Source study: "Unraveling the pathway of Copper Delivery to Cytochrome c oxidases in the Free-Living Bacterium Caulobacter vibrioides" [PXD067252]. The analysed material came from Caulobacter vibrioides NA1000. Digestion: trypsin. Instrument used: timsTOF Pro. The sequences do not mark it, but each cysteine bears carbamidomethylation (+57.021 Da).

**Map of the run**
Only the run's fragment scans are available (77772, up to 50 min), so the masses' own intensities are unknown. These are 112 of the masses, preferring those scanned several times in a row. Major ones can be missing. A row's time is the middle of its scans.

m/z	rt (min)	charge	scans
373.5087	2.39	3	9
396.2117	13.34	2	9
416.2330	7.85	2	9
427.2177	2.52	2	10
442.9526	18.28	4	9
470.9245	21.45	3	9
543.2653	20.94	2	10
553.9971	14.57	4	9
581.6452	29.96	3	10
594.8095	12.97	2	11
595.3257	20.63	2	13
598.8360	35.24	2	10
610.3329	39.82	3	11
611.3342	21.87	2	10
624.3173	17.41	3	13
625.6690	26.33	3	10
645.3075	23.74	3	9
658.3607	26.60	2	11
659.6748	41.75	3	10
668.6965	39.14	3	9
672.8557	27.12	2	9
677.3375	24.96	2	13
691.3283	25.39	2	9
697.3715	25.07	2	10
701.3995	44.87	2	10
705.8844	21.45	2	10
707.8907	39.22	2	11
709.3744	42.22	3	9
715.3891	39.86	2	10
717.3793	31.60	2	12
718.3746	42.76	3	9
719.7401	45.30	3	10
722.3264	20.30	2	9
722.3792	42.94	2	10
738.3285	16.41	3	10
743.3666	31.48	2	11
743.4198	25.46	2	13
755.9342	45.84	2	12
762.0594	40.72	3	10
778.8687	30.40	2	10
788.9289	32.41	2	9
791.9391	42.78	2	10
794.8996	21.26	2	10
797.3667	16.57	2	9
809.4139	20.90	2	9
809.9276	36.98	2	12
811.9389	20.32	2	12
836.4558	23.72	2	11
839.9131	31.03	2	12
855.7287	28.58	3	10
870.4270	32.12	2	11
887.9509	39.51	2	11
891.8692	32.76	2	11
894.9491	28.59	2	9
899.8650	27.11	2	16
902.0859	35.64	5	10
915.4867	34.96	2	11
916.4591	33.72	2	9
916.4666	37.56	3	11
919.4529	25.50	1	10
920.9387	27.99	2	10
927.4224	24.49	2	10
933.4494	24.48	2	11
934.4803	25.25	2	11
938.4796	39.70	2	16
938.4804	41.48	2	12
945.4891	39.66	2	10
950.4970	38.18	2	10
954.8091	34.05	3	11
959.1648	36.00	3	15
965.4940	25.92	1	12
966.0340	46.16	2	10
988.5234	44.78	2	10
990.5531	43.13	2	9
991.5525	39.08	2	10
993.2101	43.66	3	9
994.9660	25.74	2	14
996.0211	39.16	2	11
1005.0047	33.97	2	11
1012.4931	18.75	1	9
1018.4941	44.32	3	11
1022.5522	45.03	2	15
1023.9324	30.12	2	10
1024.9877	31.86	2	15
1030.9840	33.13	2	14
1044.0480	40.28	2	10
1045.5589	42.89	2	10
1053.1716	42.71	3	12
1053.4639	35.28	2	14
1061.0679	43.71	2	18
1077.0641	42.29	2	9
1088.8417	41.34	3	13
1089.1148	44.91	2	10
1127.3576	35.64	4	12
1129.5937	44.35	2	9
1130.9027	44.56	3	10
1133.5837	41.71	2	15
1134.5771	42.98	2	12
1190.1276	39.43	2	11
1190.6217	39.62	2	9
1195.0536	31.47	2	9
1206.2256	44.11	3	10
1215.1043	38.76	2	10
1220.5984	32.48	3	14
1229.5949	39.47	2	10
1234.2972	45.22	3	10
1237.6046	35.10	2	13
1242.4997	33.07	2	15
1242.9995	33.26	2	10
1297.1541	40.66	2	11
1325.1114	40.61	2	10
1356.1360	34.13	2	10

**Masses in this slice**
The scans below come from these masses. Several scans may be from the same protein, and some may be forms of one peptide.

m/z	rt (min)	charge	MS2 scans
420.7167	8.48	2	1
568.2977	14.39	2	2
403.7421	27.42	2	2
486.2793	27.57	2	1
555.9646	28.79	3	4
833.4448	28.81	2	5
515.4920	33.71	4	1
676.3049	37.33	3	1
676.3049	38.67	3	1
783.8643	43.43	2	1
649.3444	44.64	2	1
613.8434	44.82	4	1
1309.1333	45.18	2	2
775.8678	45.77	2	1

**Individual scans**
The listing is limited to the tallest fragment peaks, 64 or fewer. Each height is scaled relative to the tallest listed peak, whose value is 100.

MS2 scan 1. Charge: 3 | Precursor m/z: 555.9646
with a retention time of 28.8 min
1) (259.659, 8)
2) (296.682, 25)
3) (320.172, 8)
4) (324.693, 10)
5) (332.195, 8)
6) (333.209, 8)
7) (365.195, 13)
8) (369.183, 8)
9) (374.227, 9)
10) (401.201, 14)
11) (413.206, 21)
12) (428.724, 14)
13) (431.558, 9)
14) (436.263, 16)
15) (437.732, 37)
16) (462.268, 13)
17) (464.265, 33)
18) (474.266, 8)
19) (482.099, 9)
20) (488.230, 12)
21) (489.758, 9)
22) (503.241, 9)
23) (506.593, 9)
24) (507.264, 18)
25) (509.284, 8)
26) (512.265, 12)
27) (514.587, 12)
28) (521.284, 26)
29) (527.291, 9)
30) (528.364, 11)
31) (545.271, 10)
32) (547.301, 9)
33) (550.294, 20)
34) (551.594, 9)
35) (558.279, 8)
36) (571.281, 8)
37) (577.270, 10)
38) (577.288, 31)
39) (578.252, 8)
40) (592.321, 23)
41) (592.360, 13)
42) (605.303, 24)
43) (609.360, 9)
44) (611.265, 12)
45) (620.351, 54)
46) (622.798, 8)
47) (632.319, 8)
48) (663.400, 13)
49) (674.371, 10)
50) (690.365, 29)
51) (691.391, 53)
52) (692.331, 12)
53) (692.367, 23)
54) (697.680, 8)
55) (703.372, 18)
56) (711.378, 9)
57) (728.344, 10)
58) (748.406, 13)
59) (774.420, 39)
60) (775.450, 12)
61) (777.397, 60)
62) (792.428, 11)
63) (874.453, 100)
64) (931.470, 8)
Fragment matches: 333.209 is y3+ | 577.288 is y5+ | 690.365 is y6+ | 777.397 is y7+ | 874.453 is y8+ | 437.732 is y8++ | 365.195 is b3+ | 464.265 is b4+ | 521.284 is b5+ | 620.351 is b6+ | 691.391 is b7+ | 792.428 is b8+ | 428.724 is y8-H2O++ | 711.378 is y14-NH3++ | 674.371 is b7-NH3+ | 774.420 is b8-H2O+ | 592.360 is a6+ | 550.294 is prec-NH3+++ | 413.206 is internal PSID
ID: LNHVGVATPSIDESVK [high, 99%]

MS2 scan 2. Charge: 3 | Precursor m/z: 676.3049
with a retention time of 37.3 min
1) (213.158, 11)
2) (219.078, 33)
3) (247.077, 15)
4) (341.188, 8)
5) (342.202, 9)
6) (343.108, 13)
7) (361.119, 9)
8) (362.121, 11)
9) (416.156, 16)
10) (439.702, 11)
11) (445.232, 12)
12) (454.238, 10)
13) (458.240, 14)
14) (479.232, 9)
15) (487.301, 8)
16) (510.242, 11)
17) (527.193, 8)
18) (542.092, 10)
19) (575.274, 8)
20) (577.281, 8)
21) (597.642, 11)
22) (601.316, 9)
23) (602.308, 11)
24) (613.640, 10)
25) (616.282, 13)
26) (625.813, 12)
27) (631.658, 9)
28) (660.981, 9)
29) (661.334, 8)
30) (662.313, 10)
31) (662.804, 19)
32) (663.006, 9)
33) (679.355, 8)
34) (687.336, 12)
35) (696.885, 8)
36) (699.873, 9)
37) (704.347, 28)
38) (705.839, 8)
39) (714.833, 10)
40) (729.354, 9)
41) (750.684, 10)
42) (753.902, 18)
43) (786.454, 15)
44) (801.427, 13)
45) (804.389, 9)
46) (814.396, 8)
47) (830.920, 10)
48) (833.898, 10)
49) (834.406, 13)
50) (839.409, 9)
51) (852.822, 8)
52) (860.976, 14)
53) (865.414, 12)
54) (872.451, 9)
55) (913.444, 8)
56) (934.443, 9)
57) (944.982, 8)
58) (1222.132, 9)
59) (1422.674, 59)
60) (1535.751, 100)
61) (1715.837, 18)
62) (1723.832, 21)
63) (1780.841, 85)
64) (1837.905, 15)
Fragment matches: 704.347 is y6+ | 934.443 is y8+ | 662.313 is y11++ | 1422.674 is y12+ | 1535.751 is y13+ | 833.898 is y14++ | 1723.832 is y15+ | 1780.841 is y16+ | 247.077 is b2+ | 361.119 is b4+ | 343.108 is b4-H2O+ | 219.078 is a2+ | 213.158 is internal LV | 342.202 is internal LVE | 834.406 is y14++ isotope
ID: DMGGMLVELM[Oxidation]ETPKDAHH [fairly high, 90%]

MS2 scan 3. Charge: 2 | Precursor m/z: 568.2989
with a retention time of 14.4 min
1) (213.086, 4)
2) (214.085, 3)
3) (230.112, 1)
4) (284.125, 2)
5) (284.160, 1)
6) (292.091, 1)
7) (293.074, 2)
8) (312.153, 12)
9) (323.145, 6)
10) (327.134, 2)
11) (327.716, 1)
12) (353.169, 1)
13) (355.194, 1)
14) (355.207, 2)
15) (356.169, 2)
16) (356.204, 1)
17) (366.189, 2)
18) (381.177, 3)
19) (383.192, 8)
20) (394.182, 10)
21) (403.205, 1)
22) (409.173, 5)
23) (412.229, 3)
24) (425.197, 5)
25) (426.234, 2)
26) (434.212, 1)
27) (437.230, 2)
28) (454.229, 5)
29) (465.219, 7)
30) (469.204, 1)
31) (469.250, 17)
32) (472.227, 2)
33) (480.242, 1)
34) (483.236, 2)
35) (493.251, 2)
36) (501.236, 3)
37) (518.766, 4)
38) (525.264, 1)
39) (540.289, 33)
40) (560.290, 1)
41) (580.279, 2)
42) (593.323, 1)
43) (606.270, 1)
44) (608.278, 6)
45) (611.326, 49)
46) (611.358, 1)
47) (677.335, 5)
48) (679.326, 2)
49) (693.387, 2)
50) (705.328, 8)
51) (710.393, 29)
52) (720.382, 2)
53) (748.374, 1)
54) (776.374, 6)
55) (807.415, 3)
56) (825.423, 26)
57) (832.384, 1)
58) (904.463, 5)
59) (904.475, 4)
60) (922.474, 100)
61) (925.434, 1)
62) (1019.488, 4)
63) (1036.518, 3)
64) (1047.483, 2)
Fragment matches: 355.207 is y3+ | 412.229 is y4+ | 469.250 is y5+ | 540.289 is y6+ | 611.326 is y7+ | 710.393 is y8+ | 825.423 is y9+ | 922.474 is y10+ | 1036.518 is y11+ | 518.766 is y11++ | 525.264 is b5+ | 807.415 is y9-H2O+ | 904.463 is y10-H2O+ | 1019.488 is y11-NH3+ | 409.173 is b4-NH3+ | 213.086 is internal PD | 312.153 is internal PDV | 323.145 is internal AGGH | 383.192 is internal PDVA | 454.229 is internal PDVAA
ID: VNPDVAAGGHAK [high, 99%]

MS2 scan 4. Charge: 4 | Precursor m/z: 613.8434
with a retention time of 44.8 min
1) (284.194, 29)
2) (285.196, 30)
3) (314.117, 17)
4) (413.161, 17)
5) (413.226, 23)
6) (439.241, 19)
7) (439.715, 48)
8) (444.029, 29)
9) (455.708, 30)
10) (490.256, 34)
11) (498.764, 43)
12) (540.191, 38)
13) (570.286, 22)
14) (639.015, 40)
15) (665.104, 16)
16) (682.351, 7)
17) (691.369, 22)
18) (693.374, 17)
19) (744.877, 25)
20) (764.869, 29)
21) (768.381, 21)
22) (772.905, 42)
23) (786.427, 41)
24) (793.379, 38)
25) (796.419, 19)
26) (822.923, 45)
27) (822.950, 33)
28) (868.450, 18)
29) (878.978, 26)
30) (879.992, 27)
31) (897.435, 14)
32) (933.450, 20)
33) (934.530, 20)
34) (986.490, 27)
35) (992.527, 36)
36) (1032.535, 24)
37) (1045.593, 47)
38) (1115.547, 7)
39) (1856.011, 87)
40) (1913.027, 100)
Fragment matches: 490.256 is y8++ | 772.905 is y13++ | 878.978 is y15++ | 1856.011 is y16+ | 1913.027 is y17+ | 992.527 is y18++ | 284.194 is b3+
ID: VIAANAGVLVSEVIHVHERPEGR [fairly high, 90%]

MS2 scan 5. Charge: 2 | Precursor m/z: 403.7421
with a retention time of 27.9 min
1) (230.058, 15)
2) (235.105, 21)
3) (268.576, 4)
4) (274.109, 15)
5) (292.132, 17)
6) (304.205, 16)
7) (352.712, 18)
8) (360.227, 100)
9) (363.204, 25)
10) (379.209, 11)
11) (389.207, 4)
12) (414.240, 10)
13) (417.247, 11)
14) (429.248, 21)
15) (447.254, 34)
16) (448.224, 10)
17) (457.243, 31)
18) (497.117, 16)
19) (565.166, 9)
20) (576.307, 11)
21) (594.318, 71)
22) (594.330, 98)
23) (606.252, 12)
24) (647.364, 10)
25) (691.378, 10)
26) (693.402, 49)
Fragment matches: 594.330 is y6+ | 693.402 is y7+ | 360.227 is b3+ | 447.254 is b4+ | 576.307 is y6-H2O+ | 429.248 is b4-H2O+ | 235.105 is internal FS | 292.132 is internal FSG
ID: IVFSGVGK [high, 99%]

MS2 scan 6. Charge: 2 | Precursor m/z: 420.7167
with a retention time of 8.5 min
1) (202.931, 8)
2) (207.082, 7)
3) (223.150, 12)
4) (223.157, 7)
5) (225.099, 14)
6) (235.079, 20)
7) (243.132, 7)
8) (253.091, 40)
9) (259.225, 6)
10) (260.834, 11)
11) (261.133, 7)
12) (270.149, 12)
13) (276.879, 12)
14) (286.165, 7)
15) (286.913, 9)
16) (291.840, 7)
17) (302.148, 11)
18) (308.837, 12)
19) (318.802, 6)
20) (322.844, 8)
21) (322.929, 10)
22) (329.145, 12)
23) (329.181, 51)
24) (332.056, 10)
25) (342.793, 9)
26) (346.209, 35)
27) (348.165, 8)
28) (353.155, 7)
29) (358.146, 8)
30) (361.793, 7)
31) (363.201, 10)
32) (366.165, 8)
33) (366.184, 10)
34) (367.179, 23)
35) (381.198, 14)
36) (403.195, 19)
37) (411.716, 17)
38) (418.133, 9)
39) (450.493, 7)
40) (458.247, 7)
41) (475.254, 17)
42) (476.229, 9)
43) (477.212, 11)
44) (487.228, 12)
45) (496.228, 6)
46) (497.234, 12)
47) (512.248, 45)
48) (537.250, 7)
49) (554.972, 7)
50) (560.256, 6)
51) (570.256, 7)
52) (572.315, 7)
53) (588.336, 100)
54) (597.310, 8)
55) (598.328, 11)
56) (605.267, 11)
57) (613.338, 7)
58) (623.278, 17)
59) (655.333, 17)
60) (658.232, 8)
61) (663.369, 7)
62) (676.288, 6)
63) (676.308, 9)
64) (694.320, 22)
Fragment matches: 346.209 is y3+ | 475.254 is y4+ | 588.336 is y5+ | 363.201 is y6++ | 253.091 is b2+ | 366.184 is b3+ | 623.278 is b5+ | 694.320 is b6+ | 329.181 is y3-NH3+ | 235.079 is b2-H2O+ | 348.165 is b3-H2O+ | 477.212 is b4-H2O+ | 605.267 is b5-H2O+ | 676.308 is b6-H2O+ | 225.099 is a2+ | 411.716 is prec-H2O++ | 243.132 is internal LE | 329.145 is internal EQA
ID: DHLEQAK [high, 99%]

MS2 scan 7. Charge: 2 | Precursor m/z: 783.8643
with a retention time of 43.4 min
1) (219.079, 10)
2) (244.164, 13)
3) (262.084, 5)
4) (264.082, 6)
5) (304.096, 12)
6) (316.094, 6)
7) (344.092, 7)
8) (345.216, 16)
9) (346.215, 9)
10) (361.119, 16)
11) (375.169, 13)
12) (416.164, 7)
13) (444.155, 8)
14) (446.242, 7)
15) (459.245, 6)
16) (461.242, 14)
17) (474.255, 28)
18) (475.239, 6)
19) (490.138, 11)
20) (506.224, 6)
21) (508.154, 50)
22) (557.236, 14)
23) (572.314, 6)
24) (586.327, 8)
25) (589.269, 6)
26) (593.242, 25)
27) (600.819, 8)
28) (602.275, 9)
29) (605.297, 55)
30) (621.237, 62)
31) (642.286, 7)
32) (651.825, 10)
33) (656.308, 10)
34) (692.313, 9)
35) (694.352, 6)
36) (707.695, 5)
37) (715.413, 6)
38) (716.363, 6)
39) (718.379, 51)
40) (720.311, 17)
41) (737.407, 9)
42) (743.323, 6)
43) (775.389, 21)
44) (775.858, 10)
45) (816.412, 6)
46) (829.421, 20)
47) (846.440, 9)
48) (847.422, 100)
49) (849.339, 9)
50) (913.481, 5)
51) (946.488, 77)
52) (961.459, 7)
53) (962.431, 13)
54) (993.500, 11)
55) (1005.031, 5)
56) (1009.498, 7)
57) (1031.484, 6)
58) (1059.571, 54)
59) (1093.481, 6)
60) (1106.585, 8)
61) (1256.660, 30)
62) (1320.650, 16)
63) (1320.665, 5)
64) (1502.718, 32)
Relative to scan 2, this peptide measures about 460.18 Da lighter. The peaks in common include scan 2's b4+. Shifted by that mass: scan 2's y6+ to 244.164 (y2+ here), y8+ to 474.255 (y4+ here), y16+ to 1320.650 (y12+ here).
Fragment matches: 244.164 is y2+ | 345.216 is y3+ | 474.255 is y4+ | 605.297 is y5+ | 718.379 is y6+ | 847.422 is y7+ | 946.488 is y8+ | 1059.571 is y9+ | 1320.650 is y12+ | 304.096 is b3+ | 361.119 is b4+ | 508.154 is b5+ | 621.237 is b6+ | 720.311 is b7+ | 849.339 is b8+ | 962.431 is b9+ | 1093.481 is b10+ | 829.421 is y7-H2O+ | 1256.660 is y12-CH4SO+ | 651.825 is y12-H2O++ | 444.155 is b5-CH4SO+ | 490.138 is b5-H2O+ | 557.236 is b6-CH4SO+ | 656.308 is b7-CH4SO+ | 219.079 is a2+ | 593.242 is a6+ | 692.313 is a7+ | 262.084 is internal GGM[Oxidation] | 375.169 is internal GGM[Oxidation]L
ID: DMGGM[Oxidation]LVELMETPK [high, 99%]

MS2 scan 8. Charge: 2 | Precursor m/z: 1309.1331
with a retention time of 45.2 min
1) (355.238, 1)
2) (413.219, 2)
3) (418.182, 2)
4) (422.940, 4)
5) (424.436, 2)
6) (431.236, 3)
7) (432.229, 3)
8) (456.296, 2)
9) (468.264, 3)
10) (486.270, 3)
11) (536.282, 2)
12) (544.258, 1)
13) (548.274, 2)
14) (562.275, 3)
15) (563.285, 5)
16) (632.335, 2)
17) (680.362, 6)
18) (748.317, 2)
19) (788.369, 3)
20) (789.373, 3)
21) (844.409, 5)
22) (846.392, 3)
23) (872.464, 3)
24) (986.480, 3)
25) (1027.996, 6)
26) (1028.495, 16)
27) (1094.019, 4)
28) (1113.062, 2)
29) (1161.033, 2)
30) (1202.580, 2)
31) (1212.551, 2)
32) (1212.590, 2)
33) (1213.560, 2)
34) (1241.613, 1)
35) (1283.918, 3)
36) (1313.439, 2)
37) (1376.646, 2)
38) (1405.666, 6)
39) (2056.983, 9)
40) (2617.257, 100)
Fragment matches: no ion series assigned
ID: unknown
A peptide near this m/z would explain some peaks: LVSMMPEGPWLYPEDQTADLPAR (2+), giving 431.236 is b4+ | 456.296 is y4+ | 562.275 is b5+ | 788.369 is b7+ | 1212.590 is y11+ | 1241.613 is b11+

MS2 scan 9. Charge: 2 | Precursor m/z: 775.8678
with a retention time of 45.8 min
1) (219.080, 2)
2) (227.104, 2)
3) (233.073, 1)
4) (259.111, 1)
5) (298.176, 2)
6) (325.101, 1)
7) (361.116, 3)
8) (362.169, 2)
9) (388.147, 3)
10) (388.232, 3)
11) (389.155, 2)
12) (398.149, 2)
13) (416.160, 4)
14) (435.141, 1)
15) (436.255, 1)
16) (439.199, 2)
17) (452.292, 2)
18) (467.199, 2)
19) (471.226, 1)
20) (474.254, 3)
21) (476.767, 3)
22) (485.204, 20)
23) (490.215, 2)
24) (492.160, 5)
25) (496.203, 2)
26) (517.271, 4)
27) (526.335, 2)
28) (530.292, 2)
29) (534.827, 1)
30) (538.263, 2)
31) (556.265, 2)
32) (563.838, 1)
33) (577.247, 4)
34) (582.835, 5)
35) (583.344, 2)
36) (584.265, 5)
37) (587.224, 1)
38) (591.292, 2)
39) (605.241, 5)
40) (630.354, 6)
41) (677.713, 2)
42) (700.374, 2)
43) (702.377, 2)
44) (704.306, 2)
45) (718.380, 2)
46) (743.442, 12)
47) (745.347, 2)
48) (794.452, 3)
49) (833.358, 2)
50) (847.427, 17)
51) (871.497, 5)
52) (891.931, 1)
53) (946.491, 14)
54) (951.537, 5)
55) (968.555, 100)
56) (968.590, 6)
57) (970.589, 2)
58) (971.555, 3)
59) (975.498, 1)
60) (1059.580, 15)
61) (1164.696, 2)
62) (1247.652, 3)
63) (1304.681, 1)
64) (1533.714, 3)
Compared with scan 7, this peptide measures about 15.99 Da lighter. Shared peaks include that scan's b4+, y4+, y6+, y7+, y8+ and y9+. Shifted by that mass: that scan's b5+ to 492.160, b6+ to 605.241, b7+ to 704.306, b8+ to 833.358, y12+ to 1304.681.
Fragment matches: 474.254 is y4+ | 718.380 is y6+ | 847.427 is y7+ | 946.491 is y8+ | 1059.580 is y9+ | 530.292 is y9++ | 1247.652 is y11+ | 1304.681 is y12+ | 361.116 is b4+ | 492.160 is b5+ | 605.241 is b6+ | 704.306 is b7+ | 833.358 is b8+ | 700.374 is y6-H2O+ | 587.224 is b6-H2O+ | 219.080 is a2+ | 577.247 is a6+
ID: DMGGMLVELMETPK [high, 99%]

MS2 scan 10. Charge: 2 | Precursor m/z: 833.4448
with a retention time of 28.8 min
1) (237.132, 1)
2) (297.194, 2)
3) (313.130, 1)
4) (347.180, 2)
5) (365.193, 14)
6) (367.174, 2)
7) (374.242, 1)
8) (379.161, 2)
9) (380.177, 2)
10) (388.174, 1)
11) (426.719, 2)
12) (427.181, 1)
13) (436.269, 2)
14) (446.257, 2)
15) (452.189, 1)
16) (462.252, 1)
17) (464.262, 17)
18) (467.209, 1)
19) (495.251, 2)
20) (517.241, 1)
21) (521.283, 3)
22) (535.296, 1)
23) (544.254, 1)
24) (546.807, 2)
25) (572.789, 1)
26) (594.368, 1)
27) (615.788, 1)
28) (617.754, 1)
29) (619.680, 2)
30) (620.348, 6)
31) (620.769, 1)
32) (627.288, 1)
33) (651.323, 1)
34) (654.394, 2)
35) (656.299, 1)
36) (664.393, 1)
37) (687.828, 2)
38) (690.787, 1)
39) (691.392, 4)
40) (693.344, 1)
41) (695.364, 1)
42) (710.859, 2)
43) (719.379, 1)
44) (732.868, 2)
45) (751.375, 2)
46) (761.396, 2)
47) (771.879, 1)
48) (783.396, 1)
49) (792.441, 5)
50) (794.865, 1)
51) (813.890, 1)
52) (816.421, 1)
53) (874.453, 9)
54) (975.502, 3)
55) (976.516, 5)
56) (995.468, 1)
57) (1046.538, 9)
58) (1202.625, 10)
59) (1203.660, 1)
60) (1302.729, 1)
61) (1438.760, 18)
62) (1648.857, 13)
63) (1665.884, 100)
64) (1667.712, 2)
Same neutral mass as scan 1, in a different charge state and at about the same time. Recurring here: scan 1's b3+, b4+, b5+, b6+, b7+, b8+ and y8+.
Fragment matches: 462.252 is y4+ | 874.453 is y8+ | 975.502 is y9+ | 1046.538 is y10+ | 1202.625 is y12+ | 1438.760 is y14+ | 365.193 is b3+ | 464.262 is b4+ | 521.283 is b5+ | 620.348 is b6+ | 691.392 is b7+ | 792.441 is b8+ | 976.516 is b10+ | 710.859 is b14++ | 347.180 is b3-H2O+ | 446.257 is b4-H2O+ | 751.375 is b15-H2O++ | 436.269 is a4+ | 1665.884 is prec+
ID: LNHVGVATPSIDESVK [high, 99%]

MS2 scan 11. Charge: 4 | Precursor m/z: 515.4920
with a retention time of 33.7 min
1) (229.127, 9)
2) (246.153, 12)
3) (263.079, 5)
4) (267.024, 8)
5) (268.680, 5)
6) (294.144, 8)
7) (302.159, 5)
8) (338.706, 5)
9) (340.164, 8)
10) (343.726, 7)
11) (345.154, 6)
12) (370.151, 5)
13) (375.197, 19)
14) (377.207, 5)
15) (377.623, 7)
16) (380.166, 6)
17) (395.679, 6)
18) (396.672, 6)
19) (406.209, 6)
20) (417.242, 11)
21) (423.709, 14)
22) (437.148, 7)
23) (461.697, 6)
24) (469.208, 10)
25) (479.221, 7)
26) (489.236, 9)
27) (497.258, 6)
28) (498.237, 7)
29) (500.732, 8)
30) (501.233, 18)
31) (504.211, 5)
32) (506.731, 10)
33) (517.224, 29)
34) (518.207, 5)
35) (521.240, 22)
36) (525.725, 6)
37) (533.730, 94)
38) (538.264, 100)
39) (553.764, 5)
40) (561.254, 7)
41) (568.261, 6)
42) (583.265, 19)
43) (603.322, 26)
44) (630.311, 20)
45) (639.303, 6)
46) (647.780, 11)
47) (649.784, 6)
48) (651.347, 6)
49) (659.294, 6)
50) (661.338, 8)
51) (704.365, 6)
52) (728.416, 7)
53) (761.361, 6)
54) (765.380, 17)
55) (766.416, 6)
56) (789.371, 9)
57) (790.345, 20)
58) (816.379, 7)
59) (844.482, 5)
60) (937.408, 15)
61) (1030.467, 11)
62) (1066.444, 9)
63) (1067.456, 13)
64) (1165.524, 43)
Fragment matches: 246.153 is y2+ | 375.197 is y3+ | 538.264 is y4+ | 651.347 is y5+ | 765.380 is y6+ | 497.258 is y8++ | 501.233 is y16++++ | 380.166 is b4+ | 517.224 is b5+ | 630.311 is b6+ | 790.345 is b7+ | 395.679 is b7++ | 937.408 is b8+ | 469.208 is b8++ | 1066.444 is b9+ | 533.730 is b9++ | 1165.524 is b10+ | 583.265 is b10++ | 647.780 is b11++ | 761.361 is b13++ | 229.127 is y2-NH3+ | 521.240 is y4-NH3+ | 489.236 is a5+ | 437.148 is internal CFE
ID: GGQHHICFEVENIYEAR [high, 99%]

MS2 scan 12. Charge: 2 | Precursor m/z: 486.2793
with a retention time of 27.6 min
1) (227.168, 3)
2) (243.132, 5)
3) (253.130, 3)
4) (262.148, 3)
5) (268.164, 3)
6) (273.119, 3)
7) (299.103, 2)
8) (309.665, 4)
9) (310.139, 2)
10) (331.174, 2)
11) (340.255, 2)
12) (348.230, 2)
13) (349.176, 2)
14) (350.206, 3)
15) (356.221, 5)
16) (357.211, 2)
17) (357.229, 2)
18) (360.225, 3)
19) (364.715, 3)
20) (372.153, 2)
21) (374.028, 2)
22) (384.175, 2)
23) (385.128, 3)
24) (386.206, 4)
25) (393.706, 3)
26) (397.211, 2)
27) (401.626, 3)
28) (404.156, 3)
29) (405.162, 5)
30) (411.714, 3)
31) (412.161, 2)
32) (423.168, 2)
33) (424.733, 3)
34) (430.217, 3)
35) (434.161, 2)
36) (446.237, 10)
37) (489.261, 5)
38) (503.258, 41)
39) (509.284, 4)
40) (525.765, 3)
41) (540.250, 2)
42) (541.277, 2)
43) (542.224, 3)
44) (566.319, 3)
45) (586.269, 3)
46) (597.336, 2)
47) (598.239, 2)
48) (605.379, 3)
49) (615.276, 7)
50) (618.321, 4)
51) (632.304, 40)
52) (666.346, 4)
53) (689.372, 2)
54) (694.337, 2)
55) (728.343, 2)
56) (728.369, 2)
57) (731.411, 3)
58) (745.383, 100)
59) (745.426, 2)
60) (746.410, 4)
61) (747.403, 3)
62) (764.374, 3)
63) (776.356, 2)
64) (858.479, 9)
Fragment matches: 262.148 is y2+ | 446.237 is y4+ | 503.258 is y5+ | 632.304 is y6+ | 745.383 is y7+ | 858.479 is y8+ | 340.255 is b3+ | 331.174 is y3-H2O+ | 615.276 is y6-NH3+ | 728.369 is y7-NH3+ | 243.132 is internal LE | 356.221 is internal ILE | 397.211 is internal LEGP
ID: LILEGPSSR [high, 99%]

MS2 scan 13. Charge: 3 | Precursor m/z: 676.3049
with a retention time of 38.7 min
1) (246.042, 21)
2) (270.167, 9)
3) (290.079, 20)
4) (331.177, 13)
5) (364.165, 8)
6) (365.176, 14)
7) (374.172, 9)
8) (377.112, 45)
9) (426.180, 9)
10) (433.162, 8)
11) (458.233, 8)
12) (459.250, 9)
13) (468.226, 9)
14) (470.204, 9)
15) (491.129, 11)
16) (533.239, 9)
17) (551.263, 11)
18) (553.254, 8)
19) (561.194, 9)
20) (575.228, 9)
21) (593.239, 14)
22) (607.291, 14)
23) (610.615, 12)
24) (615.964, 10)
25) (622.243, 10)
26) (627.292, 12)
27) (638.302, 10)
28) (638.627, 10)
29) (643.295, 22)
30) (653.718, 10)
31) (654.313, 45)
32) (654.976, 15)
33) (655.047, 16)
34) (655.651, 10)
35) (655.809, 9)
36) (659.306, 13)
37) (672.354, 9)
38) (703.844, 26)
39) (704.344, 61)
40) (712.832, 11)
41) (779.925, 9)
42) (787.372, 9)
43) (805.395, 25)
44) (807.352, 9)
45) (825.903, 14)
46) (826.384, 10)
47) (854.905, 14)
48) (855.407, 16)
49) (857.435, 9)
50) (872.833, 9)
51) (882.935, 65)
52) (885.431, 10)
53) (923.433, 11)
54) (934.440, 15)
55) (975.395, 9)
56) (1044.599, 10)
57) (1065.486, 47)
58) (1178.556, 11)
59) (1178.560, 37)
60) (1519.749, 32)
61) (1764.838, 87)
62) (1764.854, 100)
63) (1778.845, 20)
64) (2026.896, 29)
Against scan 7, the neutral mass is about 460.18 Da heavier. Shifted by that mass: that scan's y2+ to 704.344 (y6+ here), y3+ to 805.395 (y7+ here), y4+ to 934.440 (y8+ here), y5+ to 1065.486 (y9+ here), y6+ to 1178.560 (y10+ here).
Fragment matches: 607.291 is y5+ | 704.344 is y6+ | 805.395 is y7+ | 934.440 is y8+ | 1065.486 is y9+ | 533.239 is y9++ | 1178.560 is y10+ | 654.313 is y11++ | 703.844 is y12++ | 1519.749 is y13+ | 825.903 is y14++ | 1764.838 is y16+ | 882.935 is y16++ | 377.112 is b4+ | 787.372 is y7-H2O+ | 654.976 is prec-CH4SO+++ | 2026.896 is prec+ | 374.172 is internal ELM
ID: DM[Oxidation]GGMLVELMETPKDAHH [high, 99%]

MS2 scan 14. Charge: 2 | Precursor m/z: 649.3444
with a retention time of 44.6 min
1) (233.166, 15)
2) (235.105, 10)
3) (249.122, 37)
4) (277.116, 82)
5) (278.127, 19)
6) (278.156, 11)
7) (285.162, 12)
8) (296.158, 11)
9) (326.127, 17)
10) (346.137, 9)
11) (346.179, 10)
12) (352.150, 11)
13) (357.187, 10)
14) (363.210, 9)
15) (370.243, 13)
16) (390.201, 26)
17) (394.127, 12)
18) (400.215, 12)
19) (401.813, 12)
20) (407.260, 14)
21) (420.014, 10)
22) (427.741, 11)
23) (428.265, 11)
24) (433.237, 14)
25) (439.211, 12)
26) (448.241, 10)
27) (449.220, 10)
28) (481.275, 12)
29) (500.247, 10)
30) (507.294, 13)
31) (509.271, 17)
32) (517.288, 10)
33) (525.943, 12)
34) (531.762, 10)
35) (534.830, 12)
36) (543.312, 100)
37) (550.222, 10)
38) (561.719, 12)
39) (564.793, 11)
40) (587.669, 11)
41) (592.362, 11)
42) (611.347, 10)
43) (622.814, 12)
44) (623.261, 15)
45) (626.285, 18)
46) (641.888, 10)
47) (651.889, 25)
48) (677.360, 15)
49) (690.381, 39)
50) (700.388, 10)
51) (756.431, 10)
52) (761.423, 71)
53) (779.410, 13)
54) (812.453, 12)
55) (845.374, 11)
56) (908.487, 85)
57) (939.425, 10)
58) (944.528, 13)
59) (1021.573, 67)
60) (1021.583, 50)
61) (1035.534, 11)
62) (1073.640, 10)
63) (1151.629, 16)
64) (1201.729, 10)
Fragment matches: 543.312 is y5+ | 690.381 is y6+ | 761.423 is y7+ | 908.487 is y8+ | 1021.573 is y9+ | 277.116 is b2+ | 390.201 is b3+ | 249.122 is a2+
ID: FELFAFPTTPK [high, 99%]

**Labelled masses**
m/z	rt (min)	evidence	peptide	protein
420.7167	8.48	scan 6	DHLEQAK	protein O-GlcNAc transferase (A0A0H3C4I9)
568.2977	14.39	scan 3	VNPDVAAGGHAK	lysA
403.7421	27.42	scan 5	IVFSGVGK	lysA
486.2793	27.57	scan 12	LILEGPSSR	protein O-GlcNAc transferase (A0A0H3C4I9)
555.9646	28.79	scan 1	LNHVGVATPSIDESVK	Methylmalonyl CoA epimerase (A0A0H3C7Z1)
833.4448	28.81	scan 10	LNHVGVATPSIDESVK	Methylmalonyl CoA epimerase (A0A0H3C7Z1)
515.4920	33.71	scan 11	GGQHHICFEVENIYEAR	Methylmalonyl CoA epimerase (A0A0H3C7Z1)
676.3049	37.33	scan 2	DMGGMLVELM[Oxidation]ETPKDAHH	Methylmalonyl CoA epimerase (A0A0H3C7Z1)
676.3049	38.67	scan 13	DM[Oxidation]GGMLVELMETPKDAHH	Methylmalonyl CoA epimerase (A0A0H3C7Z1)
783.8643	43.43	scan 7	DMGGM[Oxidation]LVELMETPK	Methylmalonyl CoA epimerase (A0A0H3C7Z1)
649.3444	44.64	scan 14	FELFAFPTTPK	protein O-GlcNAc transferase (A0A0H3C4I9)
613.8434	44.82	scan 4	VIAANAGVLVSEVIHVHERPEGR	lysA
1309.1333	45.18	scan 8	unknown	-
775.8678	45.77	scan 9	DMGGMLVELMETPK	Methylmalonyl CoA epimerase (A0A0H3C7Z1)

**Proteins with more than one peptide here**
- Scans 1, 2, 7, 9, 10, 11 and 13: 4 peptides of Methylmalonyl CoA epimerase (CCNA_02011, A0A0H3C7Z1). These scans cover residues 5-20, 76-92 and 122-139 of its 139 residues.
- Scans 3, 4 and 5: 3 peptides of Diaminopimelate decarboxylase (lysA, A0A0H3C9G7). These scans cover residues 102-109, 153-164 and 281-303 of its 421 residues.
- Scans 6, 12 and 14: 3 peptides of protein O-GlcNAc transferase (CCNA_00118, A0A0H3C4I9). These scans cover residues 94-100, 409-419 and 608-616 of its 747 residues.